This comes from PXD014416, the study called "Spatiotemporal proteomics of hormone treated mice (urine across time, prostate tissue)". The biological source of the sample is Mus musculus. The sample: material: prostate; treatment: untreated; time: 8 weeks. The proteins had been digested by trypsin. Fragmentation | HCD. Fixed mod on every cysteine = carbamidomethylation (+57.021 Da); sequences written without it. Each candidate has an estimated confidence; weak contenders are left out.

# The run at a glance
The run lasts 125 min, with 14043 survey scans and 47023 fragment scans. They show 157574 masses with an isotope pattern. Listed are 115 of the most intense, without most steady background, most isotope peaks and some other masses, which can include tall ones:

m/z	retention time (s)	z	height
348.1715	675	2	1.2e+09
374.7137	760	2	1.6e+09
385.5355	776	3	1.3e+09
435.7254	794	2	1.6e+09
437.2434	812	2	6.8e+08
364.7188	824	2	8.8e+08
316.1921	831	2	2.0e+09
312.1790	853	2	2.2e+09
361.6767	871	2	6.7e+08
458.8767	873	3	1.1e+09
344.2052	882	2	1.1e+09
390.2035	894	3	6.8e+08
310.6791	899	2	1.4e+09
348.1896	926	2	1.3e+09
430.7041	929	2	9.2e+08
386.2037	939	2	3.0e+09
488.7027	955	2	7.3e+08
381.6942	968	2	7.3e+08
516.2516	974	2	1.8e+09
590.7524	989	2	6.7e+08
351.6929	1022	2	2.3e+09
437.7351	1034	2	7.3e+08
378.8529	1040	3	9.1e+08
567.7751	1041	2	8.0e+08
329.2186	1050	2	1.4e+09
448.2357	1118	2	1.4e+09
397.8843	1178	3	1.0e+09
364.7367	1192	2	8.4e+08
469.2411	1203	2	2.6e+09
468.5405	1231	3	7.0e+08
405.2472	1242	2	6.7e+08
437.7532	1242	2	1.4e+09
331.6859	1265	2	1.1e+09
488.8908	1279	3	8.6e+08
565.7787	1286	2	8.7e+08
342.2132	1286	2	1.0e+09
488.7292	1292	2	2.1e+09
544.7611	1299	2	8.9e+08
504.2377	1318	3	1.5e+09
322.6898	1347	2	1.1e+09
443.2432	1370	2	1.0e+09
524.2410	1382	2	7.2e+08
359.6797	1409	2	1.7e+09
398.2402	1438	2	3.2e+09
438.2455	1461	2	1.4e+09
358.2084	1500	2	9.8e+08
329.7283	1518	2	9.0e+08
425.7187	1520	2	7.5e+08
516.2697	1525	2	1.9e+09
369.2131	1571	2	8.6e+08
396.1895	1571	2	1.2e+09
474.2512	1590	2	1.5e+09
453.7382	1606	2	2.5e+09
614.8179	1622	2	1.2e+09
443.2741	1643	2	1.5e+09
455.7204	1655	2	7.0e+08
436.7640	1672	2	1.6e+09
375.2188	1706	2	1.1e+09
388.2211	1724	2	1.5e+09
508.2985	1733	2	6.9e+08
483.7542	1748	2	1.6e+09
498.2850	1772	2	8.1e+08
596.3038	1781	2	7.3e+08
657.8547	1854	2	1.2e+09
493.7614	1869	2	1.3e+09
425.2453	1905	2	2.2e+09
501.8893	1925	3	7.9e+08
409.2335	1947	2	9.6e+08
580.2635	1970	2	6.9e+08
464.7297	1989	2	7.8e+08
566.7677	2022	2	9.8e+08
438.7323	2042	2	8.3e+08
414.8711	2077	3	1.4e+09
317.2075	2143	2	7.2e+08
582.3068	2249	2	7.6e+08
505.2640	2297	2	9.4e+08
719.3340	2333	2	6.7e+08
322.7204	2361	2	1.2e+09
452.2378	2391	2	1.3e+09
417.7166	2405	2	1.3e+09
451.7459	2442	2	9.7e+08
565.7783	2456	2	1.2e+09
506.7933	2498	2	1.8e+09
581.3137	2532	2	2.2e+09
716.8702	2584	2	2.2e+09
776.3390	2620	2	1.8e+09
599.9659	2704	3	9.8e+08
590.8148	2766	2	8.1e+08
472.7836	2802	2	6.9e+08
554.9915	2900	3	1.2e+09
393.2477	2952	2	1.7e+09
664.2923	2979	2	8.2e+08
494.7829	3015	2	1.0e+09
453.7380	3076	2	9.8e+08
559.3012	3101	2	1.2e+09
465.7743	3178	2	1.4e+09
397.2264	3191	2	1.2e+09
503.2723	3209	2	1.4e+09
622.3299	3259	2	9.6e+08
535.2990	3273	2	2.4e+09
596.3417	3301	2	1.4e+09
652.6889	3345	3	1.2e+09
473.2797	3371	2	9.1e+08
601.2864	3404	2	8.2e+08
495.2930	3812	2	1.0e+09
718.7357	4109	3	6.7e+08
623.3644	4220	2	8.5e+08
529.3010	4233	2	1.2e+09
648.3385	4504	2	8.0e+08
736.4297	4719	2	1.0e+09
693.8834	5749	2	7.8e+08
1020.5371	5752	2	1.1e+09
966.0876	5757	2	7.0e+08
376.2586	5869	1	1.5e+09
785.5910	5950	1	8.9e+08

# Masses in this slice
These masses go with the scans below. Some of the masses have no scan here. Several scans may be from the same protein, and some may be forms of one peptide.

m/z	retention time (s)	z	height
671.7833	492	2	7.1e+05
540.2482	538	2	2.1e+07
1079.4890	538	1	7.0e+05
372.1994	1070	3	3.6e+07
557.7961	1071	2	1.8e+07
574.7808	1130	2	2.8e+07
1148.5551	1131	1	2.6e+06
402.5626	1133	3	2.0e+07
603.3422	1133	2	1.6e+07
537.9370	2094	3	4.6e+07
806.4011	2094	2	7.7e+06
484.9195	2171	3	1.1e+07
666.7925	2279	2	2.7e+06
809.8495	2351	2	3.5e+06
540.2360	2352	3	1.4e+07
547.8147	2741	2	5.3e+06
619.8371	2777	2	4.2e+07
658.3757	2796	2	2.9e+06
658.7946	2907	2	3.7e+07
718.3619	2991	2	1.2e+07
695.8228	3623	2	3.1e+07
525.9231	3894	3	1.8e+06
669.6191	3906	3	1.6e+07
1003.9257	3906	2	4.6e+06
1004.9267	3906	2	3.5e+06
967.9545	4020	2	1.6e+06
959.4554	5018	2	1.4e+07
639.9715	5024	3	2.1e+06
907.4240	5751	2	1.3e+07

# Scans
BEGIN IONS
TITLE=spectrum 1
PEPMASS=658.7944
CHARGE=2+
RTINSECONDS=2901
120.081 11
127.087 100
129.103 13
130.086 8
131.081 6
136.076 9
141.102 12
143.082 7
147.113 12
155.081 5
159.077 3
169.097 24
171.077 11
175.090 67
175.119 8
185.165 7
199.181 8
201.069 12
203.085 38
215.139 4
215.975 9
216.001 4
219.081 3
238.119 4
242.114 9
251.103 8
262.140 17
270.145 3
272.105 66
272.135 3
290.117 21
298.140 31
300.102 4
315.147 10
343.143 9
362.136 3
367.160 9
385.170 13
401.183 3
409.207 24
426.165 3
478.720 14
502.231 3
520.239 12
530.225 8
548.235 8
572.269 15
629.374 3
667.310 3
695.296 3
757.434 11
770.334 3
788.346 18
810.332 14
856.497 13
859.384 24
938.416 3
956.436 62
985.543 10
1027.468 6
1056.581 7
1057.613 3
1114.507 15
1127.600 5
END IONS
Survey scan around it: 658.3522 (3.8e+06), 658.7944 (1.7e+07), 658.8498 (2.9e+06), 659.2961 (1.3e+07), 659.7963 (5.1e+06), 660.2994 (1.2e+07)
Top hit: AMSAPAESYFDK, near certain
Source protein: Scavenger receptor cysteine-rich domain-containing protein DMBT1 (Cdcp3, A0A1L1SUH6)
Ions assigned: 120.081 -> imm(F), 129.103 -> y1-H2O, 130.086 -> y1-NH3, 131.081 -> SA-CO internal, 136.076 -> imm(Y), 141.102 -> AP-CO internal, 147.113 -> y1, 159.077 -> SA internal, 169.097 -> AP internal, 175.090 -> a2, 201.069 -> MS-H2O internal, 203.085 -> b2, 219.081 -> MS internal, 251.103 -> SY internal, 262.140 -> y2, 272.105 -> b3-H2O, 290.117 -> b3, 298.140 -> PAE internal, 343.143 -> b4-H2O, 385.170 -> PAES internal, 409.207 -> y3, 426.165 -> YFD internal, 478.720 -> y8^2, 548.235 -> PAESY internal, 572.269 -> y4, 770.334 -> y6-H2O, 788.346 -> y6, 859.384 -> y7, 938.416 -> y8-H2O, 956.436 -> y8, 1027.468 -> y9, 1114.507 -> y10

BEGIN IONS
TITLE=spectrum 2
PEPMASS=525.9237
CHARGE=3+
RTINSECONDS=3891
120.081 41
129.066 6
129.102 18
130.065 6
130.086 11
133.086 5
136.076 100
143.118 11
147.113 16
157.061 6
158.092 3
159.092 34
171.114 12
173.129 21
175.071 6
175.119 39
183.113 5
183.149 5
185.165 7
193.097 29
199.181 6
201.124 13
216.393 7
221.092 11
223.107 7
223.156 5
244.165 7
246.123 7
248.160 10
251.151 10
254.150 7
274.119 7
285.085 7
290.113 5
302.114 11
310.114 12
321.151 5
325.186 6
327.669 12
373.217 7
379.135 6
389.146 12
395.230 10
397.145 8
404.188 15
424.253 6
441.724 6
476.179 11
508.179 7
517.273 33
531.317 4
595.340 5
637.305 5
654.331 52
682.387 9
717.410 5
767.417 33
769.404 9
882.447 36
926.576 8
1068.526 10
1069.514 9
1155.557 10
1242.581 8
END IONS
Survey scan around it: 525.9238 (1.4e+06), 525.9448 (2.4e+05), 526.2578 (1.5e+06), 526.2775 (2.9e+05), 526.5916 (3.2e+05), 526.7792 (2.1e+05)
Top hit: LGYSSWDIHLNDR, near certain
Source protein: Scavenger receptor cysteine-rich domain-containing protein DMBT1 (Cdcp3, A0A1L1SUH6)
Ions assigned: 136.076 -> imm(Y), 143.118 -> a2, 157.061 -> SS-H2O internal, 158.092 -> y1-NH3, 159.092 -> imm(W), 171.114 -> b2, 175.071 -> SS internal, 175.119 -> y1, 193.097 -> GY-CO internal, 221.092 -> GY internal, 223.156 -> IH-CO internal, 246.123 -> SW-CO internal, 251.151 -> IH internal, 274.119 -> SW internal, 302.114 -> WD internal, 327.669 -> y5^2, 389.146 -> SWD internal, 404.188 -> y3, 441.724 -> y7^2, 476.179 -> SSWD internal, 517.273 -> y4, 637.305 -> y5-NH3, 654.331 -> y5, 767.417 -> y6, 882.447 -> y7, 1068.526 -> y8, 1155.557 -> y9, 1242.581 -> y10

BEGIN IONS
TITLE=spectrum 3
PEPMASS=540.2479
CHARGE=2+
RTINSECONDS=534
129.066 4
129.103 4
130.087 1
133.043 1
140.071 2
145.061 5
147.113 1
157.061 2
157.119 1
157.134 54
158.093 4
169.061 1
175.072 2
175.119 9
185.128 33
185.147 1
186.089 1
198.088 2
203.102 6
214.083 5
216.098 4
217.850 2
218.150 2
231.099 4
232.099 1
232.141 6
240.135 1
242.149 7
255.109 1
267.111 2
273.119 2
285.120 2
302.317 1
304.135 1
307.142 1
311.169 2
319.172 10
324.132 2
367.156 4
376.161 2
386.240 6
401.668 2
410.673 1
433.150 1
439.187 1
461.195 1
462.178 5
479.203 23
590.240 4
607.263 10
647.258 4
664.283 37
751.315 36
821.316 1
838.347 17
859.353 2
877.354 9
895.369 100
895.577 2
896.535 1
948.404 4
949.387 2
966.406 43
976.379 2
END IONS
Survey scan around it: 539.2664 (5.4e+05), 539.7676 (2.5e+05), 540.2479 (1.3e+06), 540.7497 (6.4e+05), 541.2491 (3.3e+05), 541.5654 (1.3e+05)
Top hit: LAGSSGQCSGR, near certain
Source protein: Scavenger receptor cysteine-rich domain-containing protein DMBT1 (Cdcp3, A0A1L1SUH6)
Ions assigned: 129.066 -> AG internal, 133.043 -> imm(C(cam)), 145.061 -> GS internal, 157.061 -> SS-H2O internal, 157.134 -> a2, 158.093 -> y1-NH3, 175.072 -> SS internal, 175.119 -> y1, 185.128 -> b2, 186.089 -> GQ internal, 198.088 -> AGS-H2O internal, 216.098 -> AGS internal, 232.141 -> y2, 242.149 -> b3, 255.109 -> SGQ-H2O internal, 273.119 -> SGQ internal, 304.135 -> y5^2, 311.169 -> b4-H2O, 319.172 -> y3, 324.132 -> y6-NH3^2, 367.156 -> y7-H2O^2, 376.161 -> y7^2, 410.673 -> y8-H2O^2, 433.150 -> SGQC internal, 439.187 -> y9-H2O^2, 461.195 -> y4-H2O, 462.178 -> y4-NH3, 479.203 -> y4, 590.240 -> y5-NH3, 607.263 -> y5, 647.258 -> y6-NH3, 664.283 -> y6, 751.315 -> y7, 821.316 -> y8-NH3, 838.347 -> y8, 877.354 -> y9-H2O, 895.369 -> y9, 948.404 -> y10-H2O, 949.387 -> y10-NH3, 966.406 -> y10

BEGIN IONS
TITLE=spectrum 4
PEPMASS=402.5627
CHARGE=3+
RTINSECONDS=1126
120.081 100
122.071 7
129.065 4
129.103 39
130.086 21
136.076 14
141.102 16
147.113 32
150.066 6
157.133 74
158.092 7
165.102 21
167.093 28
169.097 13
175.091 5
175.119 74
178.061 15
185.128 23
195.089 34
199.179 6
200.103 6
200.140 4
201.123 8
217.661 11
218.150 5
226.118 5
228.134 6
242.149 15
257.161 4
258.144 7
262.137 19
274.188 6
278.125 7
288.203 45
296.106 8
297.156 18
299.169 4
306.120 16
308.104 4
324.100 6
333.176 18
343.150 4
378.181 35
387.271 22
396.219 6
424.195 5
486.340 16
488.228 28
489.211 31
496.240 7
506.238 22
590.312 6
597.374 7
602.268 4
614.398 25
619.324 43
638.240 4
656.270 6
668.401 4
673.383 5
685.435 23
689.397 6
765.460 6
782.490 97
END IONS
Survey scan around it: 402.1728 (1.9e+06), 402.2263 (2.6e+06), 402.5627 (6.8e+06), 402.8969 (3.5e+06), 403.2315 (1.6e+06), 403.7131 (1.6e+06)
Top hit: TQGHPAQVIVR, near certain
Source protein: Scavenger receptor cysteine-rich domain-containing protein DMBT1 (Cdcp3, A0A1L1SUH6)
Ions assigned: 158.092 -> y1-NH3, 175.119 -> y1, 257.161 -> y2-NH3, 274.188 -> y2, 297.156 -> PAQ internal, 299.169 -> AQV internal, 387.271 -> y3, 424.195 -> b4, 486.340 -> y4, 597.374 -> y5-NH3, 614.398 -> y5, 668.401 -> y6-NH3, 685.435 -> y6, 765.460 -> y7-NH3, 782.490 -> y7

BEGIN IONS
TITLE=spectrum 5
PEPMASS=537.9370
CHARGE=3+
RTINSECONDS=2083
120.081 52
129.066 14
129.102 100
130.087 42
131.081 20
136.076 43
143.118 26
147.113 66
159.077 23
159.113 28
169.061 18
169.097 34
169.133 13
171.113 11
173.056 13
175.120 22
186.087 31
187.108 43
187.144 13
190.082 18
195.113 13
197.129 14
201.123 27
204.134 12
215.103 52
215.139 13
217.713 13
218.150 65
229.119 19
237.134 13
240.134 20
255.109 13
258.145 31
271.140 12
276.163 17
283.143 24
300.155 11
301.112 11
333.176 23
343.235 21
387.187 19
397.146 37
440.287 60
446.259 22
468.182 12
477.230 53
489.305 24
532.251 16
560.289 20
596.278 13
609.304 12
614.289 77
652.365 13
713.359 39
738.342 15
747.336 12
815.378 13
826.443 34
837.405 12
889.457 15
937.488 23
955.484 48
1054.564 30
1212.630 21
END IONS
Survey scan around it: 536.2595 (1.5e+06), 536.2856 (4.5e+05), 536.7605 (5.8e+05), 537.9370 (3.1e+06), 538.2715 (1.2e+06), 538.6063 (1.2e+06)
Top hit: VDGQSAVEIVHGSDAK, near certain
Source protein: Scavenger receptor cysteine-rich domain-containing protein DMBT1 (Cdcp3, A0A1L1SUH6)
Ions assigned: 129.102 -> y1-H2O, 130.087 -> y1-NH3, 147.113 -> y1, 187.108 -> a2, 201.123 -> y2-NH3, 215.103 -> b2, 218.150 -> y2, 240.134 -> SAV-H2O internal, 258.145 -> SAV internal, 300.155 -> AVE internal, 301.112 -> DGQ internal, 333.176 -> y3, 387.187 -> SAVE internal, 397.146 -> HGSD internal, 477.230 -> y5, 596.278 -> y6-H2O, 614.289 -> y6, 713.359 -> y7, 826.443 -> y8, 955.484 -> y9, 1212.630 -> y12

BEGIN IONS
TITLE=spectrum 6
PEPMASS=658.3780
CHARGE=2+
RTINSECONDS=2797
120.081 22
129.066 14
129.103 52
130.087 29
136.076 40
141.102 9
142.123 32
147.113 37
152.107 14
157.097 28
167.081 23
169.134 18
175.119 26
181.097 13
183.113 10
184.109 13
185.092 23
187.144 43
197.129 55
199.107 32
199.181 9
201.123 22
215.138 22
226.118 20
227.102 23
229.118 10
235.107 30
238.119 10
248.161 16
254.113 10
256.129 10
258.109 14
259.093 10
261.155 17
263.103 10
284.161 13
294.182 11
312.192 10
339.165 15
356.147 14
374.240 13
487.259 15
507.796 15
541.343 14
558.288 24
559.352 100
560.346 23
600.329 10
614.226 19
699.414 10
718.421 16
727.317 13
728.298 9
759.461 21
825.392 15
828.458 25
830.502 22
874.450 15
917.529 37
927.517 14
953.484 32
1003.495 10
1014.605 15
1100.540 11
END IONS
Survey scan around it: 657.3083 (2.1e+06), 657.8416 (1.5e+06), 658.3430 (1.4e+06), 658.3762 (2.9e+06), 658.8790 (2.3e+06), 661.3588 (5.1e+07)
Top hit: LTSPSATVPTLTK, near certain
Source protein: Scavenger receptor cysteine-rich domain-containing protein DMBT1 (Cdcp3, A0A1L1SUH6)
Ions assigned: 129.103 -> y1-H2O, 130.087 -> y1-NH3, 147.113 -> y1, 187.144 -> a2, 197.129 -> b2-H2O, 215.138 -> b2, 238.119 -> PSA-H2O internal, 248.161 -> y2, 256.129 -> PSA internal, 284.161 -> b3-H2O, 294.182 -> PTL-H2O internal, 312.192 -> PTL internal, 507.796 -> y10^2, 541.343 -> y5-H2O, 559.352 -> y5, 759.461 -> y7, 830.502 -> y8, 917.529 -> y9

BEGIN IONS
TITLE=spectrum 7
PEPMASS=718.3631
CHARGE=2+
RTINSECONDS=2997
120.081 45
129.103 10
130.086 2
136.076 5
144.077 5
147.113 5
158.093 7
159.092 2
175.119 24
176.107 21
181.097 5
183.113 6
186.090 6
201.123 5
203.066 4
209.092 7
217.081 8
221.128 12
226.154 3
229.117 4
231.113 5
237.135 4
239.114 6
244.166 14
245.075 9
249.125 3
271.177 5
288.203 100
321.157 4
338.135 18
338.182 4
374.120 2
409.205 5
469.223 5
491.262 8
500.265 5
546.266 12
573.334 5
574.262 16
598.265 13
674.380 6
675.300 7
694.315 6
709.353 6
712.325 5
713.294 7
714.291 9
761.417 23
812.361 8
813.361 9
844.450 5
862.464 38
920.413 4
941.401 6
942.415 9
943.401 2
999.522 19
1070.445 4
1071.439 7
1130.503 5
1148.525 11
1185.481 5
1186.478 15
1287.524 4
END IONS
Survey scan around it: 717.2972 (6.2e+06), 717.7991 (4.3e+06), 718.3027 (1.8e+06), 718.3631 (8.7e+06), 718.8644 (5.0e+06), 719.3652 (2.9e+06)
Top hit: (-17.03)-QPEVHTSTGLDLR, near certain
Source protein: Scavenger receptor cysteine-rich domain-containing protein DMBT1 (Cdcp3, A0A1L1SUH6)
Ions assigned: 158.093 -> y1-NH3, 175.119 -> y1, 181.097 -> a2, 201.123 -> EV-CO internal, 209.092 -> b2, 229.117 -> EV internal, 237.135 -> VH internal, 239.114 -> HT internal, 271.177 -> y2-NH3, 288.203 -> y2, 338.135 -> b3, 338.182 -> VHT internal, 491.262 -> y9-H2O^2, 500.265 -> y9^2, 546.266 -> a5, 573.334 -> y5, 574.262 -> b5, 674.380 -> y6, 709.353 -> precursor-H2O^2, 761.417 -> y7, 844.450 -> y8-H2O, 862.464 -> y8, 920.413 -> b9, 999.522 -> y9, 1130.503 -> b11-H2O, 1148.525 -> b11

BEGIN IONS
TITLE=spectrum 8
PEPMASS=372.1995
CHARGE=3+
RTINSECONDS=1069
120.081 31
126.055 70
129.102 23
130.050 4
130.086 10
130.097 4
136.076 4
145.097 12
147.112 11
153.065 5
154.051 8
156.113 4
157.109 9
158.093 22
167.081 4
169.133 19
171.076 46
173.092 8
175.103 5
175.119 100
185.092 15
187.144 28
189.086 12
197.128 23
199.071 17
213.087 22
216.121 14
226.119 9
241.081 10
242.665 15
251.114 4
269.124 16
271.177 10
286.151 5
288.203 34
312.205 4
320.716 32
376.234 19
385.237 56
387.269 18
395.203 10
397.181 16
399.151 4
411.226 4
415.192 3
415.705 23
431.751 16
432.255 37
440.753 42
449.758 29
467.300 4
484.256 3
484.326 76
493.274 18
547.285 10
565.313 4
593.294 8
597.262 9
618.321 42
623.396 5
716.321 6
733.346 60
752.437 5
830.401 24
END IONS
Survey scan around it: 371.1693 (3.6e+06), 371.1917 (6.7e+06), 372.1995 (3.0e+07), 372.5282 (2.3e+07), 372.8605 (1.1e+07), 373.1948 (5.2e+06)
Top hit: ESEERPVLR, near certain
Source protein: Scavenger receptor cysteine-rich domain-containing protein DMBT1 (Cdcp3, A0A1L1SUH6)
Ions assigned: 157.109 -> y1-H2O, 158.093 -> y1-NH3, 169.133 -> PV-CO internal, 175.119 -> y1, 189.086 -> a2, 197.128 -> PV internal, 199.071 -> b2-H2O, 242.665 -> y4^2, 271.177 -> y2-NH3, 286.151 -> ER internal, 288.203 -> y2, 312.205 -> y5-NH3^2, 320.716 -> y5^2, 376.234 -> y6-H2O^2, 385.237 -> y6^2, 387.269 -> y3, 397.181 -> EER-H2O internal, 415.192 -> EER internal, 440.753 -> y7-H2O^2, 449.758 -> y7^2, 467.300 -> y4-NH3, 484.326 -> y4, 493.274 -> y8^2, 623.396 -> y5-NH3, 752.437 -> y6-NH3
Apparently also in the isolation window: ATLPDADKER (3+, m/z 372.53): 173.092 -> b2, 432.255 -> y3, 547.285 -> y4, 618.321 -> y5, 733.346 -> y6, 830.401 -> y7

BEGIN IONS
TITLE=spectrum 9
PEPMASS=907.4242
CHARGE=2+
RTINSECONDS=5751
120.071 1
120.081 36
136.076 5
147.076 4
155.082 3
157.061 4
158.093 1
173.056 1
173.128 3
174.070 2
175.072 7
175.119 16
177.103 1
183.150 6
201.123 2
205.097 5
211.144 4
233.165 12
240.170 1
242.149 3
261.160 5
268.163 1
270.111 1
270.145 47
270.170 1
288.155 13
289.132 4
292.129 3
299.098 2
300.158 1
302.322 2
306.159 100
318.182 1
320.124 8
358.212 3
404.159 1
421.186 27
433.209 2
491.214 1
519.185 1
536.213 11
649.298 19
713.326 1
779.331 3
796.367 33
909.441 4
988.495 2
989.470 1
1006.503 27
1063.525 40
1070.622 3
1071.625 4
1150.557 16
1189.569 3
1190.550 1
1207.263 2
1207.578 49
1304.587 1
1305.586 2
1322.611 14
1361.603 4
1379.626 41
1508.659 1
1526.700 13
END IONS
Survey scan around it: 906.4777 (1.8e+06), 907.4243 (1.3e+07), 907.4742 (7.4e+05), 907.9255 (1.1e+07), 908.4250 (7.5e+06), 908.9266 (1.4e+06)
Top hit: SSLFGDGSGPIFLDDMR, near certain
Source protein: Scavenger receptor cysteine-rich domain-containing protein DMBT1 (Cdcp3, A0A1L1SUH6)
Ions assigned: 120.081 -> imm(F), 147.076 -> a2, 155.082 -> GP internal, 157.061 -> b2-H2O, 158.093 -> y1-NH3, 173.056 -> GD internal, 173.128 -> SL-CO internal, 175.072 -> b2, 175.119 -> y1, 177.103 -> FG-CO internal, 183.150 -> PI-CO internal, 201.123 -> SL internal, 205.097 -> FG internal, 211.144 -> PI internal, 233.165 -> LF-CO internal, 261.160 -> LF internal, 268.163 -> GPI internal, 270.145 -> b3-H2O, 288.155 -> b3, 289.132 -> y2-NH3, 306.159 -> y2, 318.182 -> LFG internal, 320.124 -> FGD internal, 358.212 -> PIF internal, 404.159 -> y3-NH3, 421.186 -> y3, 433.209 -> LFGD internal, 491.214 -> FLDD internal, 519.185 -> y4-NH3, 536.213 -> y4, 649.298 -> y5, 796.367 -> y6, 988.495 -> y8-H2O, 989.470 -> y8-NH3, 1006.503 -> y8, 1063.525 -> y9, 1150.557 -> y10, 1189.569 -> y11-H2O, 1190.550 -> y11-NH3, 1207.578 -> y11, 1304.587 -> y12-H2O, 1305.586 -> y12-NH3, 1322.611 -> y12, 1379.626 -> y13, 1526.700 -> y14

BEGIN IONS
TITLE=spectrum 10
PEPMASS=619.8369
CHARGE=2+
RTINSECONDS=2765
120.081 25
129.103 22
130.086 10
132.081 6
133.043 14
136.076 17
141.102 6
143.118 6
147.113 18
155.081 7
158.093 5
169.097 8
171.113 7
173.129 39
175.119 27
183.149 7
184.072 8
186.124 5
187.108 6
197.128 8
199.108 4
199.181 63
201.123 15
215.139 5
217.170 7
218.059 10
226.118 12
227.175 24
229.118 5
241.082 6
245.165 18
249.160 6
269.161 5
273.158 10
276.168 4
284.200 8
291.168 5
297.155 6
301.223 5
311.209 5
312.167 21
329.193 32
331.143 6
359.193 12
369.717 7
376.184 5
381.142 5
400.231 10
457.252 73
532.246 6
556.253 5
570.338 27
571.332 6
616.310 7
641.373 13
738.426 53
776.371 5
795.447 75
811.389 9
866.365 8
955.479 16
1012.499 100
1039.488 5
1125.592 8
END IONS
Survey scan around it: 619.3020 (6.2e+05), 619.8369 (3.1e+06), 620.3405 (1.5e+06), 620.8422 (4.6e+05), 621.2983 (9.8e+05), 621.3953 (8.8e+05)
Top hit: LLGCGPALGAPGR, near certain
Source protein: Scavenger receptor cysteine-rich domain-containing protein DMBT1 (Cdcp3, A0A1L1SUH6)
Ions assigned: 133.043 -> imm(C(cam)), 141.102 -> PA-CO internal, 143.118 -> LG-CO internal, 155.081 -> GP internal, 158.093 -> y1-NH3, 169.097 -> PA internal, 171.113 -> LG internal, 175.119 -> y1, 199.181 -> a2, 218.059 -> GC internal, 226.118 -> GPA internal, 227.175 -> b2, 284.200 -> b3, 312.167 -> y3-NH3, 329.193 -> y3, 331.143 -> LGC internal, 369.717 -> y8^2, 400.231 -> y4, 457.252 -> y5, 570.338 -> y6, 641.373 -> y7, 738.426 -> y8, 795.447 -> y9, 955.479 -> y10, 1012.499 -> y11, 1125.592 -> y12

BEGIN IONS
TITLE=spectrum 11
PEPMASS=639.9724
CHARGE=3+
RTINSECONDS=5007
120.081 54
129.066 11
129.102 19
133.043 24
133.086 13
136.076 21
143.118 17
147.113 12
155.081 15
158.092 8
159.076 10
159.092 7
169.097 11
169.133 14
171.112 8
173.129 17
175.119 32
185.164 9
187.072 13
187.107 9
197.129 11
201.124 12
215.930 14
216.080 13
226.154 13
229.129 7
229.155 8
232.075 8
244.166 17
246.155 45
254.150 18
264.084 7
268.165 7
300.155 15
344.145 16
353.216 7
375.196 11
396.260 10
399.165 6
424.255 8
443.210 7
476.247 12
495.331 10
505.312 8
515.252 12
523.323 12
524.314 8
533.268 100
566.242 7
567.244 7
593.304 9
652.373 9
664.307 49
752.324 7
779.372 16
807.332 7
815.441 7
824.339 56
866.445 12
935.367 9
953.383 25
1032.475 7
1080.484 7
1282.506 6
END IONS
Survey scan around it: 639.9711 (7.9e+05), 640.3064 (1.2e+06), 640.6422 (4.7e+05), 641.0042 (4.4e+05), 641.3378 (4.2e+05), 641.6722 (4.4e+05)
Top hit: GLGPVVLDDVECMGTEAR, near certain
Source protein: Scavenger receptor cysteine-rich domain-containing protein DMBT1 (Cdcp3, A0A1L1SUH6)
Ions assigned: 133.043 -> imm(C(cam)), 143.118 -> a2, 155.081 -> GP internal, 158.092 -> y1-NH3, 159.076 -> GT internal, 169.133 -> PV-CO internal, 171.112 -> b2, 175.119 -> y1, 197.129 -> PV internal, 229.129 -> y2-NH3, 246.155 -> y2, 254.150 -> GPV internal, 268.165 -> LGP internal, 344.145 -> LDD internal, 353.216 -> GPVV internal, 375.196 -> y3, 396.260 -> a5, 424.255 -> b5, 443.210 -> VLDD internal, 476.247 -> y4, 495.331 -> a6, 505.312 -> b6-H2O, 515.252 -> y5-H2O, 523.323 -> b6, 533.268 -> y5, 664.307 -> y6, 824.339 -> y7, 935.367 -> y8-H2O, 953.383 -> y8, 1282.506 -> y11

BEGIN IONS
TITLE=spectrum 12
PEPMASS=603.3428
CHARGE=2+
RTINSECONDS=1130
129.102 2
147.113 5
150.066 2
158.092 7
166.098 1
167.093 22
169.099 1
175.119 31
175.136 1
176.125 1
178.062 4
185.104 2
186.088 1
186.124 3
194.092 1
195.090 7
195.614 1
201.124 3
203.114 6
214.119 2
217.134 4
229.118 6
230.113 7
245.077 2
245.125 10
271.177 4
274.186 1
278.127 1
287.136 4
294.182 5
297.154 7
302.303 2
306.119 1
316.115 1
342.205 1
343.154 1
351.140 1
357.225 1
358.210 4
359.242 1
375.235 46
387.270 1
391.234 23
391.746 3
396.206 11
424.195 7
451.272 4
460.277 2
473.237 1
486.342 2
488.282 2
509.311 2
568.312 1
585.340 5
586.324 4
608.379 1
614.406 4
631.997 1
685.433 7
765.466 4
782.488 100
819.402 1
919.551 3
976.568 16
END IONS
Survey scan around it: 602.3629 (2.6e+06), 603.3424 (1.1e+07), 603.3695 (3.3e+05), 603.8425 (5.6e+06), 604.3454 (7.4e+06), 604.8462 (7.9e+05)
The same neutral mass as scan 4, in a different charge state and at about the same time. The peaks in common include scan 4's b4, y1, y2, y3, y4, y5, y6 and y7.
Top hit: TQGHPAQVIVR, near certain
Source protein: Scavenger receptor cysteine-rich domain-containing protein DMBT1 (Cdcp3, A0A1L1SUH6)
Ions assigned: 158.092 -> y1-NH3, 169.099 -> PA internal, 175.119 -> y1, 176.125 -> y1 isotope, 186.088 -> QG internal, 230.113 -> b2, 274.186 -> y2, 287.136 -> b3, 297.154 -> PAQ internal, 387.270 -> y3, 391.746 -> y7^2, 424.195 -> b4, 460.277 -> y8^2, 486.342 -> y4, 509.311 -> PAQVI internal, 608.379 -> PAQVIV internal, 614.406 -> y5, 685.433 -> y6, 765.466 -> y7-NH3, 782.488 -> y7, 819.402 -> b8, 919.551 -> y8, 976.568 -> y9

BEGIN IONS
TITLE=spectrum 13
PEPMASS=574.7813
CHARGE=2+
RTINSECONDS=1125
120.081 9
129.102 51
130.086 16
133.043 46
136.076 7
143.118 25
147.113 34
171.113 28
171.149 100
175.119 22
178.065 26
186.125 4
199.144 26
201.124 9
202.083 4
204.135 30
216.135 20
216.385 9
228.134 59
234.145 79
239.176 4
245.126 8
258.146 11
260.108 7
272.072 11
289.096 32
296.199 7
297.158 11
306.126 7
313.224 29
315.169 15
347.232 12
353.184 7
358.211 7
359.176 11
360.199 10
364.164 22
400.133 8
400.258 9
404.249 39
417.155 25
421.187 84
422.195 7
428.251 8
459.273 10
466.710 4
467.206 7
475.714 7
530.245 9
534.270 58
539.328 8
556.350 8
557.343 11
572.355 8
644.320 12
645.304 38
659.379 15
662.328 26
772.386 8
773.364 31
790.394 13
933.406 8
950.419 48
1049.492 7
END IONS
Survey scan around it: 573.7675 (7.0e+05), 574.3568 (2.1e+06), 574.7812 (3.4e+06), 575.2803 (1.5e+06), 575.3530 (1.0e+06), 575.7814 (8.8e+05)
Top hit: VVCQQLGCGK, near certain
Source protein: Scavenger receptor cysteine-rich domain-containing protein DMBT1 (Cdcp3, A0A1L1SUH6)
Ions assigned: 129.102 -> y1-H2O, 130.086 -> y1-NH3, 133.043 -> imm(C(cam)), 143.118 -> LG-CO internal, 147.113 -> y1, 171.113 -> LG internal, 171.149 -> a2, 186.125 -> y2-H2O, 199.144 -> b2, 204.135 -> y2, 260.108 -> VC internal, 289.096 -> CQ internal, 359.176 -> b3, 364.164 -> y3, 417.155 -> CQQ internal, 421.187 -> y4, 467.206 -> y8-NH3^2, 475.714 -> y8^2, 534.270 -> y5, 645.304 -> y6-NH3, 662.328 -> y6, 773.364 -> y7-NH3, 790.394 -> y7, 950.419 -> y8, 1049.492 -> y9

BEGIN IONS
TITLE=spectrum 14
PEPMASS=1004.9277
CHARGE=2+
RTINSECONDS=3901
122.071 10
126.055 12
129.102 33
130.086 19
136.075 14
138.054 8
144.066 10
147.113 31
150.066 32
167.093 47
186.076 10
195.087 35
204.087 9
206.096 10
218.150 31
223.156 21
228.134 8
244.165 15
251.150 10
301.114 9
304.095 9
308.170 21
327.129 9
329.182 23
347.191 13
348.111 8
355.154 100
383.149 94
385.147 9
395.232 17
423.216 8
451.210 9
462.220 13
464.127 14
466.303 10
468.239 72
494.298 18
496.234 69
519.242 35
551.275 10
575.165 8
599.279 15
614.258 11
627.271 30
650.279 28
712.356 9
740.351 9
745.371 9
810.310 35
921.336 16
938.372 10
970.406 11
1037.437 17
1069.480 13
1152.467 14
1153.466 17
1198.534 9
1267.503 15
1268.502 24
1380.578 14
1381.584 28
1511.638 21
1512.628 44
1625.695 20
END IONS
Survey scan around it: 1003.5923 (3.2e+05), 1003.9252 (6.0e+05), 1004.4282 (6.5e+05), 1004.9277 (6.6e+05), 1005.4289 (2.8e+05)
Top hit: GMGHIMLDDVQCMGDEAK as its M+2 isotope, near certain
Source protein: Scavenger receptor cysteine-rich domain-containing protein DMBT1 (Cdcp3, A0A1L1SUH6)
Ions assigned: 129.102 -> y1-H2O, 130.086 -> y1-NH3, 147.113 -> y1, 167.093 -> GH-CO internal, 195.087 -> GH internal, 218.150 -> y2, 223.156 -> HI-CO internal, 228.134 -> VQ internal, 251.150 -> HI internal, 304.095 -> MGD internal, 308.170 -> GHI internal, 329.182 -> y3-H2O, 347.191 -> y3, 355.154 -> a4, 383.149 -> b4, 462.220 -> y4, 464.127 -> CMGD internal, 468.239 -> a5, 496.234 -> b5, 519.242 -> y5, 599.279 -> b11^2, 627.271 -> b6, 650.279 -> y6, 740.351 -> b7, 810.310 -> y7, 921.336 -> y8-NH3, 938.372 -> y8, 970.406 -> b9, 1037.437 -> y9, 1069.480 -> b10, 1152.467 -> y10, 1153.466 -> y10 isotope, 1267.503 -> y11, 1268.502 -> y11 isotope, 1380.578 -> y12, 1381.584 -> y12 isotope, 1511.638 -> y13

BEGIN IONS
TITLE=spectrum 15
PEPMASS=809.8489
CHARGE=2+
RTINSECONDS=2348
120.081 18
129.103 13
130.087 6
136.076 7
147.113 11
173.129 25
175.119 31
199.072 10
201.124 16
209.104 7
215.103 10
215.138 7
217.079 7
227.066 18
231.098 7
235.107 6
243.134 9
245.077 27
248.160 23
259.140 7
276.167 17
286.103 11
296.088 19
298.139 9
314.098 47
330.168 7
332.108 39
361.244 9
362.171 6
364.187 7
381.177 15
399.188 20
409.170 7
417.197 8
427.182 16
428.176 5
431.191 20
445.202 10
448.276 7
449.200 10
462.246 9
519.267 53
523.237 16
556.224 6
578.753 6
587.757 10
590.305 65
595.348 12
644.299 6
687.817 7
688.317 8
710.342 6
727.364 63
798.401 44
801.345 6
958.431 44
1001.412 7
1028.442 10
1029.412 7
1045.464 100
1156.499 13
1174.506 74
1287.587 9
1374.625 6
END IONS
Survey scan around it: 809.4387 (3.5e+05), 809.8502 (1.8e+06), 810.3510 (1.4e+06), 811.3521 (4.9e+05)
Top hit: EDSLESCAHAGWTR, near certain
Source protein: Scavenger receptor cysteine-rich domain-containing protein DMBT1 (Cdcp3, A0A1L1SUH6)
Ions assigned: 173.129 -> SL-CO internal, 175.119 -> y1, 201.124 -> SL internal, 209.104 -> AH internal, 215.138 -> LE-CO internal, 217.079 -> a2, 227.066 -> b2-H2O, 243.134 -> LE internal, 245.077 -> b2, 259.140 -> y2-NH3, 276.167 -> y2, 314.098 -> b3-H2O, 330.168 -> SLE internal, 332.108 -> b3, 417.197 -> SLES internal, 427.182 -> b4-H2O, 462.246 -> y3, 519.267 -> y4, 523.237 -> y9^2, 556.224 -> b5-H2O, 578.753 -> y10-H2O^2, 587.757 -> y10^2, 590.305 -> y5, 644.299 -> y11^2, 687.817 -> y12^2, 688.317 -> y12^2 isotope, 710.342 -> y6-NH3, 727.364 -> y6, 798.401 -> y7, 958.431 -> y8, 1028.442 -> y9-NH3, 1045.464 -> y9, 1156.499 -> y10-H2O, 1174.506 -> y10, 1287.587 -> y11, 1374.625 -> y12

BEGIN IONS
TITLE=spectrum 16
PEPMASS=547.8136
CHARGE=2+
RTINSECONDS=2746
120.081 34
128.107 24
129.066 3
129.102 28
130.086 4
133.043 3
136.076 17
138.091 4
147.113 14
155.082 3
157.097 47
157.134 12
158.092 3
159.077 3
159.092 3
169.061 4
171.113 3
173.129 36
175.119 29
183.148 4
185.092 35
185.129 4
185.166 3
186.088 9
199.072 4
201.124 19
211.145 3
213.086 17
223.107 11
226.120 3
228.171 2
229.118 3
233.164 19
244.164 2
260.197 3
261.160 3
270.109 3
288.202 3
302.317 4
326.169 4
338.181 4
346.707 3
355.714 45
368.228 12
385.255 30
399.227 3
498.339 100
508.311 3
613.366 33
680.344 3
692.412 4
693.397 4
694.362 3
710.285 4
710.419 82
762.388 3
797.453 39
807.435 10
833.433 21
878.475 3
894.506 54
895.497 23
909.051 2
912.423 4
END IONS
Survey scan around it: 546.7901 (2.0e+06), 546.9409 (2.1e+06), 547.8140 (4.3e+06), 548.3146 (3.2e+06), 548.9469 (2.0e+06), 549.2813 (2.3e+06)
Top hit: VTPSPDLPLR, near certain
Source protein: Scavenger receptor cysteine-rich domain-containing protein DMBT1 (Cdcp3, A0A1L1SUH6)
Ions assigned: 157.097 -> PS-CO internal, 158.092 -> y1-NH3, 173.129 -> a2, 175.119 -> y1, 183.148 -> LP-CO internal, 185.092 -> PS internal, 201.124 -> b2, 211.145 -> LP internal, 213.086 -> PD internal, 229.118 -> DL internal, 288.202 -> y2, 326.169 -> PDL internal, 346.707 -> y6-H2O^2, 355.714 -> y6^2, 368.228 -> y3-NH3, 385.255 -> y3, 399.227 -> y7^2, 498.339 -> y4, 613.366 -> y5, 692.412 -> y6-H2O, 693.397 -> y6-NH3, 710.419 -> y6, 797.453 -> y7, 894.506 -> y8

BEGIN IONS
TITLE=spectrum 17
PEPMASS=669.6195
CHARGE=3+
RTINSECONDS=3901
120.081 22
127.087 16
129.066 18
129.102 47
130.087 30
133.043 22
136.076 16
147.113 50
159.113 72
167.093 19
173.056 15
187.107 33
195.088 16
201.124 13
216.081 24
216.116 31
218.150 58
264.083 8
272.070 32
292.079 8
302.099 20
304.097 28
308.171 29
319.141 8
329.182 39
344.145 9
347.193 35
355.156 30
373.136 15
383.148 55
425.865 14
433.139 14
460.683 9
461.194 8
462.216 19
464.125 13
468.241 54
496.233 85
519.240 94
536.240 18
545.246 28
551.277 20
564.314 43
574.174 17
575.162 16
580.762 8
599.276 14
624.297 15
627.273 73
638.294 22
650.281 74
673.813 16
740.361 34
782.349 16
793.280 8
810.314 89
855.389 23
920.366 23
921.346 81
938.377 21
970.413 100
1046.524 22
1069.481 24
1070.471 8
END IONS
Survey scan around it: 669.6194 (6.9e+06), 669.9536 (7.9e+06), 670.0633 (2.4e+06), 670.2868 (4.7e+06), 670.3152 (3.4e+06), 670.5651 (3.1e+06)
Top hit: GMGHIMLDDVQCMGDEAK, near certain
Source protein: Scavenger receptor cysteine-rich domain-containing protein DMBT1 (Cdcp3, A0A1L1SUH6)
Ions assigned: 129.102 -> y1-H2O, 130.087 -> y1-NH3, 133.043 -> imm(C(cam)), 147.113 -> y1, 167.093 -> GH-CO internal, 173.056 -> GD internal, 195.088 -> GH internal, 201.124 -> y2-NH3, 218.150 -> y2, 264.083 -> CM-CO internal, 292.079 -> CM internal, 302.099 -> GDE internal, 304.097 -> MGD internal, 308.171 -> GHI internal, 329.182 -> y3-H2O, 344.145 -> LDD internal, 347.193 -> y3, 355.156 -> a4, 373.136 -> GDEA internal, 383.148 -> b4, 433.139 -> MGDE internal, 460.683 -> y8-H2O^2, 462.216 -> y4, 464.125 -> CMGD internal, 468.241 -> a5, 496.233 -> b5, 519.240 -> y5, 599.276 -> b11^2, 627.273 -> b6, 650.281 -> y6, 740.361 -> b7, 793.280 -> y7-NH3, 810.314 -> y7, 855.389 -> b8, 920.366 -> y8-H2O, 921.346 -> y8-NH3, 938.377 -> y8, 970.413 -> b9, 1069.481 -> b10

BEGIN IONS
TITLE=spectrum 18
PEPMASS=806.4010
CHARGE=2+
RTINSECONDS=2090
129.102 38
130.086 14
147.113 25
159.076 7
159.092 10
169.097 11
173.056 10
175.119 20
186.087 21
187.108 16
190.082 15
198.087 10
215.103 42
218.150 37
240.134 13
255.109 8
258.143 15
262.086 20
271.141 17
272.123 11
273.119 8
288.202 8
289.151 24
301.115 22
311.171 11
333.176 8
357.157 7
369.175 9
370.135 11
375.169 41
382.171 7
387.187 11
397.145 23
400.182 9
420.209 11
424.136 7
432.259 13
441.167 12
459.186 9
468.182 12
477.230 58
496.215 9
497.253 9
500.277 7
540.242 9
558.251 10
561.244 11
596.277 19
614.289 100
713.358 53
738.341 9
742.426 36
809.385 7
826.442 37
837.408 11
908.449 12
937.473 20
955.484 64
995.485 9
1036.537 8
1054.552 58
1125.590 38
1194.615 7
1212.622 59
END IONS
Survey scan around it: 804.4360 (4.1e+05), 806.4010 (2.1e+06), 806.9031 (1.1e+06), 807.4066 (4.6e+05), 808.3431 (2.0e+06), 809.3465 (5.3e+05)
The same neutral mass as scan 5, in a different charge state and at about the same time. The peaks in common include that scan's y2, y3, y5, y6, y7, y8, y9 and y12.
Top hit: VDGQSAVEIVHGSDAK, near certain
Source protein: Scavenger receptor cysteine-rich domain-containing protein DMBT1 (Cdcp3, A0A1L1SUH6)
Ions assigned: 129.102 -> y1-H2O, 130.086 -> y1-NH3, 147.113 -> y1, 159.076 -> SA internal, 173.056 -> DG internal, 186.087 -> GQ internal, 187.108 -> a2, 215.103 -> b2, 218.150 -> y2, 240.134 -> SAV-H2O internal, 255.109 -> GQS-H2O internal, 258.143 -> SAV internal, 272.123 -> b3, 273.119 -> GQS internal, 301.115 -> DGQ internal, 333.176 -> y3, 382.171 -> b4-H2O, 387.187 -> SAVE internal, 397.145 -> HGSD internal, 400.182 -> b4, 420.209 -> y4, 477.230 -> y5, 540.242 -> b6-H2O, 558.251 -> b6, 596.277 -> y6-H2O, 614.289 -> y6, 713.358 -> y7, 826.442 -> y8, 937.473 -> y9-H2O, 955.484 -> y9, 1036.537 -> y10-H2O, 1054.552 -> y10, 1125.590 -> y11, 1194.615 -> y12-H2O, 1212.622 -> y12

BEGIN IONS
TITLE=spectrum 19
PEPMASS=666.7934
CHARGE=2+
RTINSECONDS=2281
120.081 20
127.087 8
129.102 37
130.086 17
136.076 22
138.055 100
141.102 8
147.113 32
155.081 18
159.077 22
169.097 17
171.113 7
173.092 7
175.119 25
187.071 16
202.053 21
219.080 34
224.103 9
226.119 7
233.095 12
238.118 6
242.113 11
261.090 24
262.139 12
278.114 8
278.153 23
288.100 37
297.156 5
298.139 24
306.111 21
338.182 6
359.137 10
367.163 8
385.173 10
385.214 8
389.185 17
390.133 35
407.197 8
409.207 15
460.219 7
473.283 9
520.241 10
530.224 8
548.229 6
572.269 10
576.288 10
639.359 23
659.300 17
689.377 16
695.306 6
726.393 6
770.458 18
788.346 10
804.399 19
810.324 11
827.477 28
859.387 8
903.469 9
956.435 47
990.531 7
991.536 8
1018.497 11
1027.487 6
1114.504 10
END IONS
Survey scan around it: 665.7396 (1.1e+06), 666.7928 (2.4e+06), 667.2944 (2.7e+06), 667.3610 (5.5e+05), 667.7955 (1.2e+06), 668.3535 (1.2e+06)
Against scan 1, this peptide measures about 16.00 Da heavier. Recurring here: that scan's y1, y2, y3, y4, y6, y7, y8 and y10. Moved by the same mass: that scan's b2 to 219.080, b3 to 306.111.
Top hit: AM(+15.99)SAPAESYFDK, near certain
Source protein: Scavenger receptor cysteine-rich domain-containing protein DMBT1 (Cdcp3, A0A1L1SUH6)
Ions assigned: 120.081 -> imm(F), 129.102 -> y1-H2O, 130.086 -> y1-NH3, 136.076 -> imm(Y), 147.113 -> y1, 155.081 -> b2-CH4SO, 219.080 -> b2, 242.113 -> b3-CH4SO, 262.139 -> y2, 278.114 -> a3, 288.100 -> b3-H2O, 298.139 -> PAE internal, 306.111 -> b3, 359.137 -> b4-H2O, 385.173 -> PAES internal, 409.207 -> y3, 572.269 -> y4, 659.300 -> y5, 695.306 -> PAESYF internal, 788.346 -> y6, 859.387 -> y7, 956.435 -> y8, 1114.504 -> y10

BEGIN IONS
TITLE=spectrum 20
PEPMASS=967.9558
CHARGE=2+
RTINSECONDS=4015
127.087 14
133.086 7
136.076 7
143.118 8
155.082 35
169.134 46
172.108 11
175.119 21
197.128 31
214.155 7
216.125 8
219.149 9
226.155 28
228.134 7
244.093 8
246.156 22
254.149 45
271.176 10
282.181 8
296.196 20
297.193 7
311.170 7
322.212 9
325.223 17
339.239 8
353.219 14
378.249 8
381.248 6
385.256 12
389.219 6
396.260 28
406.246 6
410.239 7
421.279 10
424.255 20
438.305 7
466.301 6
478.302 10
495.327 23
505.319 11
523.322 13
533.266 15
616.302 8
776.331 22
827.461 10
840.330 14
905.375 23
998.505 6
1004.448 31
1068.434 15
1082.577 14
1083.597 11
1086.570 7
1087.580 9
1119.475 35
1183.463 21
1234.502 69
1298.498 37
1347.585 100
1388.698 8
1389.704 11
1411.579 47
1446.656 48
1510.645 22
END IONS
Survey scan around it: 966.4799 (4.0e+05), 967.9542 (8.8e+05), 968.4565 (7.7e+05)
Top hit: GLGPVVLDDVECM(+15.99)GTEAR as its M+1 isotope, near certain
Source protein: Scavenger receptor cysteine-rich domain-containing protein DMBT1 (Cdcp3, A0A1L1SUH6)
Ions assigned: 143.118 -> a2, 175.119 -> y1, 228.134 -> b3, 246.156 -> y2, 254.149 -> GPV internal, 296.196 -> PVV internal, 353.219 -> GPVV internal, 396.260 -> a5, 406.246 -> b5-H2O, 424.255 -> b5, 495.327 -> a6, 523.322 -> b6, 533.266 -> y5, 616.302 -> y6-CH4SO, 776.331 -> y7-CH4SO, 840.330 -> y7, 905.375 -> y8-CH4SO, 1004.448 -> y9-CH4SO, 1068.434 -> y9, 1119.475 -> y10-CH4SO, 1183.463 -> y10, 1234.502 -> y11-CH4SO, 1298.498 -> y11, 1347.585 -> y12-CH4SO, 1411.579 -> y12, 1446.656 -> y13-CH4SO, 1510.645 -> y13

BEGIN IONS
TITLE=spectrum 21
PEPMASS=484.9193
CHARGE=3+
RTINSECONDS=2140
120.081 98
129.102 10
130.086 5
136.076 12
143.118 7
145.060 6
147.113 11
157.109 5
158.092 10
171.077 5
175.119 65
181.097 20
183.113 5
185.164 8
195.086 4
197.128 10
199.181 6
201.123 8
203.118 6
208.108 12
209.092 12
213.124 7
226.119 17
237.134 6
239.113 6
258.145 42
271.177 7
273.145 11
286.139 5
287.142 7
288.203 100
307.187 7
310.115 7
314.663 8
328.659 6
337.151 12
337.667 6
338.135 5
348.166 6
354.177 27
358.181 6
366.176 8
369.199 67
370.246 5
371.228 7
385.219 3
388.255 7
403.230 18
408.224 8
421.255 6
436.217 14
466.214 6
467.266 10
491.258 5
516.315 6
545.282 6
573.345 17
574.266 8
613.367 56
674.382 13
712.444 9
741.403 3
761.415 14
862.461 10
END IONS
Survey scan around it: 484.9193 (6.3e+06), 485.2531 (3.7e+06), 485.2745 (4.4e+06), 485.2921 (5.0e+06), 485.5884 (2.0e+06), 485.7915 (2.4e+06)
Relative to scan 7, this peptide measures about 17.02 Da heavier. Recurring here: that scan's y1, y2, y6, y7 and y8. Moved by the same mass: scan 7's b2 to 226.119.
Top hit: QPEVHTSTGLDLR, near certain
Source protein: Scavenger receptor cysteine-rich domain-containing protein DMBT1 (Cdcp3, A0A1L1SUH6)
Ions assigned: 157.109 -> y1-H2O, 158.092 -> y1-NH3, 175.119 -> y1, 208.108 -> b2-H2O, 209.092 -> b2-NH3, 226.119 -> b2, 271.177 -> y2-NH3, 286.139 -> GLD internal, 287.142 -> b5-H2O^2, 288.203 -> y2, 337.151 -> b3-H2O, 337.667 -> b6-H2O^2, 338.135 -> b3-NH3, 348.166 -> EVH-H2O internal, 366.176 -> EVH internal, 385.219 -> y3-H2O, 403.230 -> y3, 436.217 -> b4-H2O, 491.258 -> y9-H2O^2, 516.315 -> y4, 574.266 -> b5-NH3, 674.382 -> y6, 761.415 -> y7, 862.461 -> y8

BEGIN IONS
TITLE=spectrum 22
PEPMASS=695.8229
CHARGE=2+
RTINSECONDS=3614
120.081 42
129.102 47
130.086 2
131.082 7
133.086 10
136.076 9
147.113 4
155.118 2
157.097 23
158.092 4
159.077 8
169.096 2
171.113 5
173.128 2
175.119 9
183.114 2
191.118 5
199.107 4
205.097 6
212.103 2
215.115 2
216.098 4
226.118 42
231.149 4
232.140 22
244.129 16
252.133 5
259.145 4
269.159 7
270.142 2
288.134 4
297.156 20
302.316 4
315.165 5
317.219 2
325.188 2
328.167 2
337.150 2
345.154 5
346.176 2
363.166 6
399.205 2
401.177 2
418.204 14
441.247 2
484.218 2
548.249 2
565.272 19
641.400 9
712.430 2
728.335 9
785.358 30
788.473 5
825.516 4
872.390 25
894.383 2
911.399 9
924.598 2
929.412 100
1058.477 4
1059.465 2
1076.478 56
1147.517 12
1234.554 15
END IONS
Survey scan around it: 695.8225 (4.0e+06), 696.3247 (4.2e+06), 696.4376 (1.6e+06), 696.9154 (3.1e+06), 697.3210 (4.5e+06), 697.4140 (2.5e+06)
Top hit: GVSAFGSGYFGEGR, near certain
Source protein: Scavenger receptor cysteine-rich domain-containing protein DMBT1 (Cdcp3, A0A1L1SUH6)
Ions assigned: 120.081 -> imm(F), 129.102 -> a2, 131.082 -> SA-CO internal, 136.076 -> imm(Y), 157.097 -> b2, 158.092 -> y1-NH3, 159.077 -> SA internal, 175.119 -> y1, 205.097 -> FG internal, 215.115 -> y2-NH3, 226.118 -> b3-H2O, 232.140 -> y2, 244.129 -> b3, 297.156 -> b4-H2O, 315.165 -> b4, 363.166 -> SAFG internal, 401.177 -> y4-NH3, 418.204 -> y4, 548.249 -> y5-NH3, 565.272 -> y5, 728.335 -> y6, 785.358 -> y7, 872.390 -> y8, 911.399 -> y9-H2O, 929.412 -> y9, 1058.477 -> y10-H2O, 1076.478 -> y10, 1147.517 -> y11, 1234.554 -> y12

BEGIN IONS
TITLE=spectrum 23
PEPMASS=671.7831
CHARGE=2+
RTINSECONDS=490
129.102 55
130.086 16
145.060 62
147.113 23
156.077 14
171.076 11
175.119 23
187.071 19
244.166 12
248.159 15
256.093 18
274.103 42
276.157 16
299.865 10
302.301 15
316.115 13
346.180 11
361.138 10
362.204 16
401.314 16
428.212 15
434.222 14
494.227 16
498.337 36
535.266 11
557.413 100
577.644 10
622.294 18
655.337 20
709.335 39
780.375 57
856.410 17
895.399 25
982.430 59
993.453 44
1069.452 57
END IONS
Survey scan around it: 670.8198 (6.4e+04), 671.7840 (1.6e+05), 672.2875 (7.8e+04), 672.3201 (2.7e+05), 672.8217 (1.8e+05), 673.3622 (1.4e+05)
Top hit: SGESSDASSTSAEK, near certain
Source protein: Scavenger receptor cysteine-rich domain-containing protein DMBT1 (Cdcp3, A0A1L1SUH6)
Ions assigned: 129.102 -> y1-H2O, 130.086 -> y1-NH3, 145.060 -> b2, 147.113 -> y1, 187.071 -> GE internal, 256.093 -> b3-H2O, 274.103 -> b3, 276.157 -> y2, 361.138 -> b4, 434.222 -> y4, 535.266 -> y5, 622.294 -> y6, 709.335 -> y7, 780.375 -> y8, 895.399 -> y9, 982.430 -> y10, 1069.452 -> y11

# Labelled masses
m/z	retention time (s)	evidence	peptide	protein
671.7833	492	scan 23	SGESSDASSTSAEK	Cdcp3
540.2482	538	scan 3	LAGSSGQCSGR	Cdcp3
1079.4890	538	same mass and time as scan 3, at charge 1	LAGSSGQCSGR	Cdcp3
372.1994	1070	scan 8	ESEERPVLR	Cdcp3
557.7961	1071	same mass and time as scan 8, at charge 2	ESEERPVLR	Cdcp3
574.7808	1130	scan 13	VVCQQLGCGK	Cdcp3
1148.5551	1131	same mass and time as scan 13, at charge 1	VVCQQLGCGK	Cdcp3
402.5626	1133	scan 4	TQGHPAQVIVR	Cdcp3
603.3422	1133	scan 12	TQGHPAQVIVR	Cdcp3
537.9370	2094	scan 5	VDGQSAVEIVHGSDAK	Cdcp3
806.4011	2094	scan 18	VDGQSAVEIVHGSDAK	Cdcp3
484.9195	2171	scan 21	QPEVHTSTGLDLR	Cdcp3
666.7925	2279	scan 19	AM(+15.99)SAPAESYFDK	Cdcp3
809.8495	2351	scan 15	EDSLESCAHAGWTR	Cdcp3
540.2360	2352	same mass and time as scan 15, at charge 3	EDSLESCAHAGWTR	Cdcp3
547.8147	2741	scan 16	VTPSPDLPLR	Cdcp3
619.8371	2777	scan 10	LLGCGPALGAPGR	Cdcp3
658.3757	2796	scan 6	LTSPSATVPTLTK	Cdcp3
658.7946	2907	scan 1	AMSAPAESYFDK	Cdcp3
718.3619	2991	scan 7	(-17.03)-QPEVHTSTGLDLR	Cdcp3
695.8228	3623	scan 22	GVSAFGSGYFGEGR	Cdcp3
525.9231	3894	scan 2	LGYSSWDIHLNDR	Cdcp3
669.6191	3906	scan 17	GMGHIMLDDVQCMGDEAK	Cdcp3
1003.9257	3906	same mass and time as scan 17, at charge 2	GMGHIMLDDVQCMGDEAK	Cdcp3
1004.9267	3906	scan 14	GMGHIMLDDVQCMGDEAK as its M+2 isotope	Cdcp3
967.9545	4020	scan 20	GLGPVVLDDVECM(+15.99)GTEAR as its M+1 isotope	Cdcp3
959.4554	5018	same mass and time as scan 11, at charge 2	GLGPVVLDDVECMGTEAR	Cdcp3
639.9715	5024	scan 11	GLGPVVLDDVECMGTEAR	Cdcp3
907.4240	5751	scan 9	SSLFGDGSGPIFLDDMR	Cdcp3

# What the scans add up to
- Scans 1, 2, 3, 4, 5, 6, 7, 8, 9, 10, 11, 12, 13, 14, 15, 16, 17, 18, 19, 20, 21, 22 and 23: 17 peptides of Scavenger receptor cysteine-rich domain-containing protein DMBT1 (Cdcp3, A0A1L1SUH6). These scans cover residues 999-1018, 1279-1318, 1540-1557, 1605-1617, 1795-1811, 1909-1922, 2221-2234, 2285-2307, 2346-2358, 2379-2392, 2439-2451, 2492-2502 and 2514-2529 of its 2696 residues.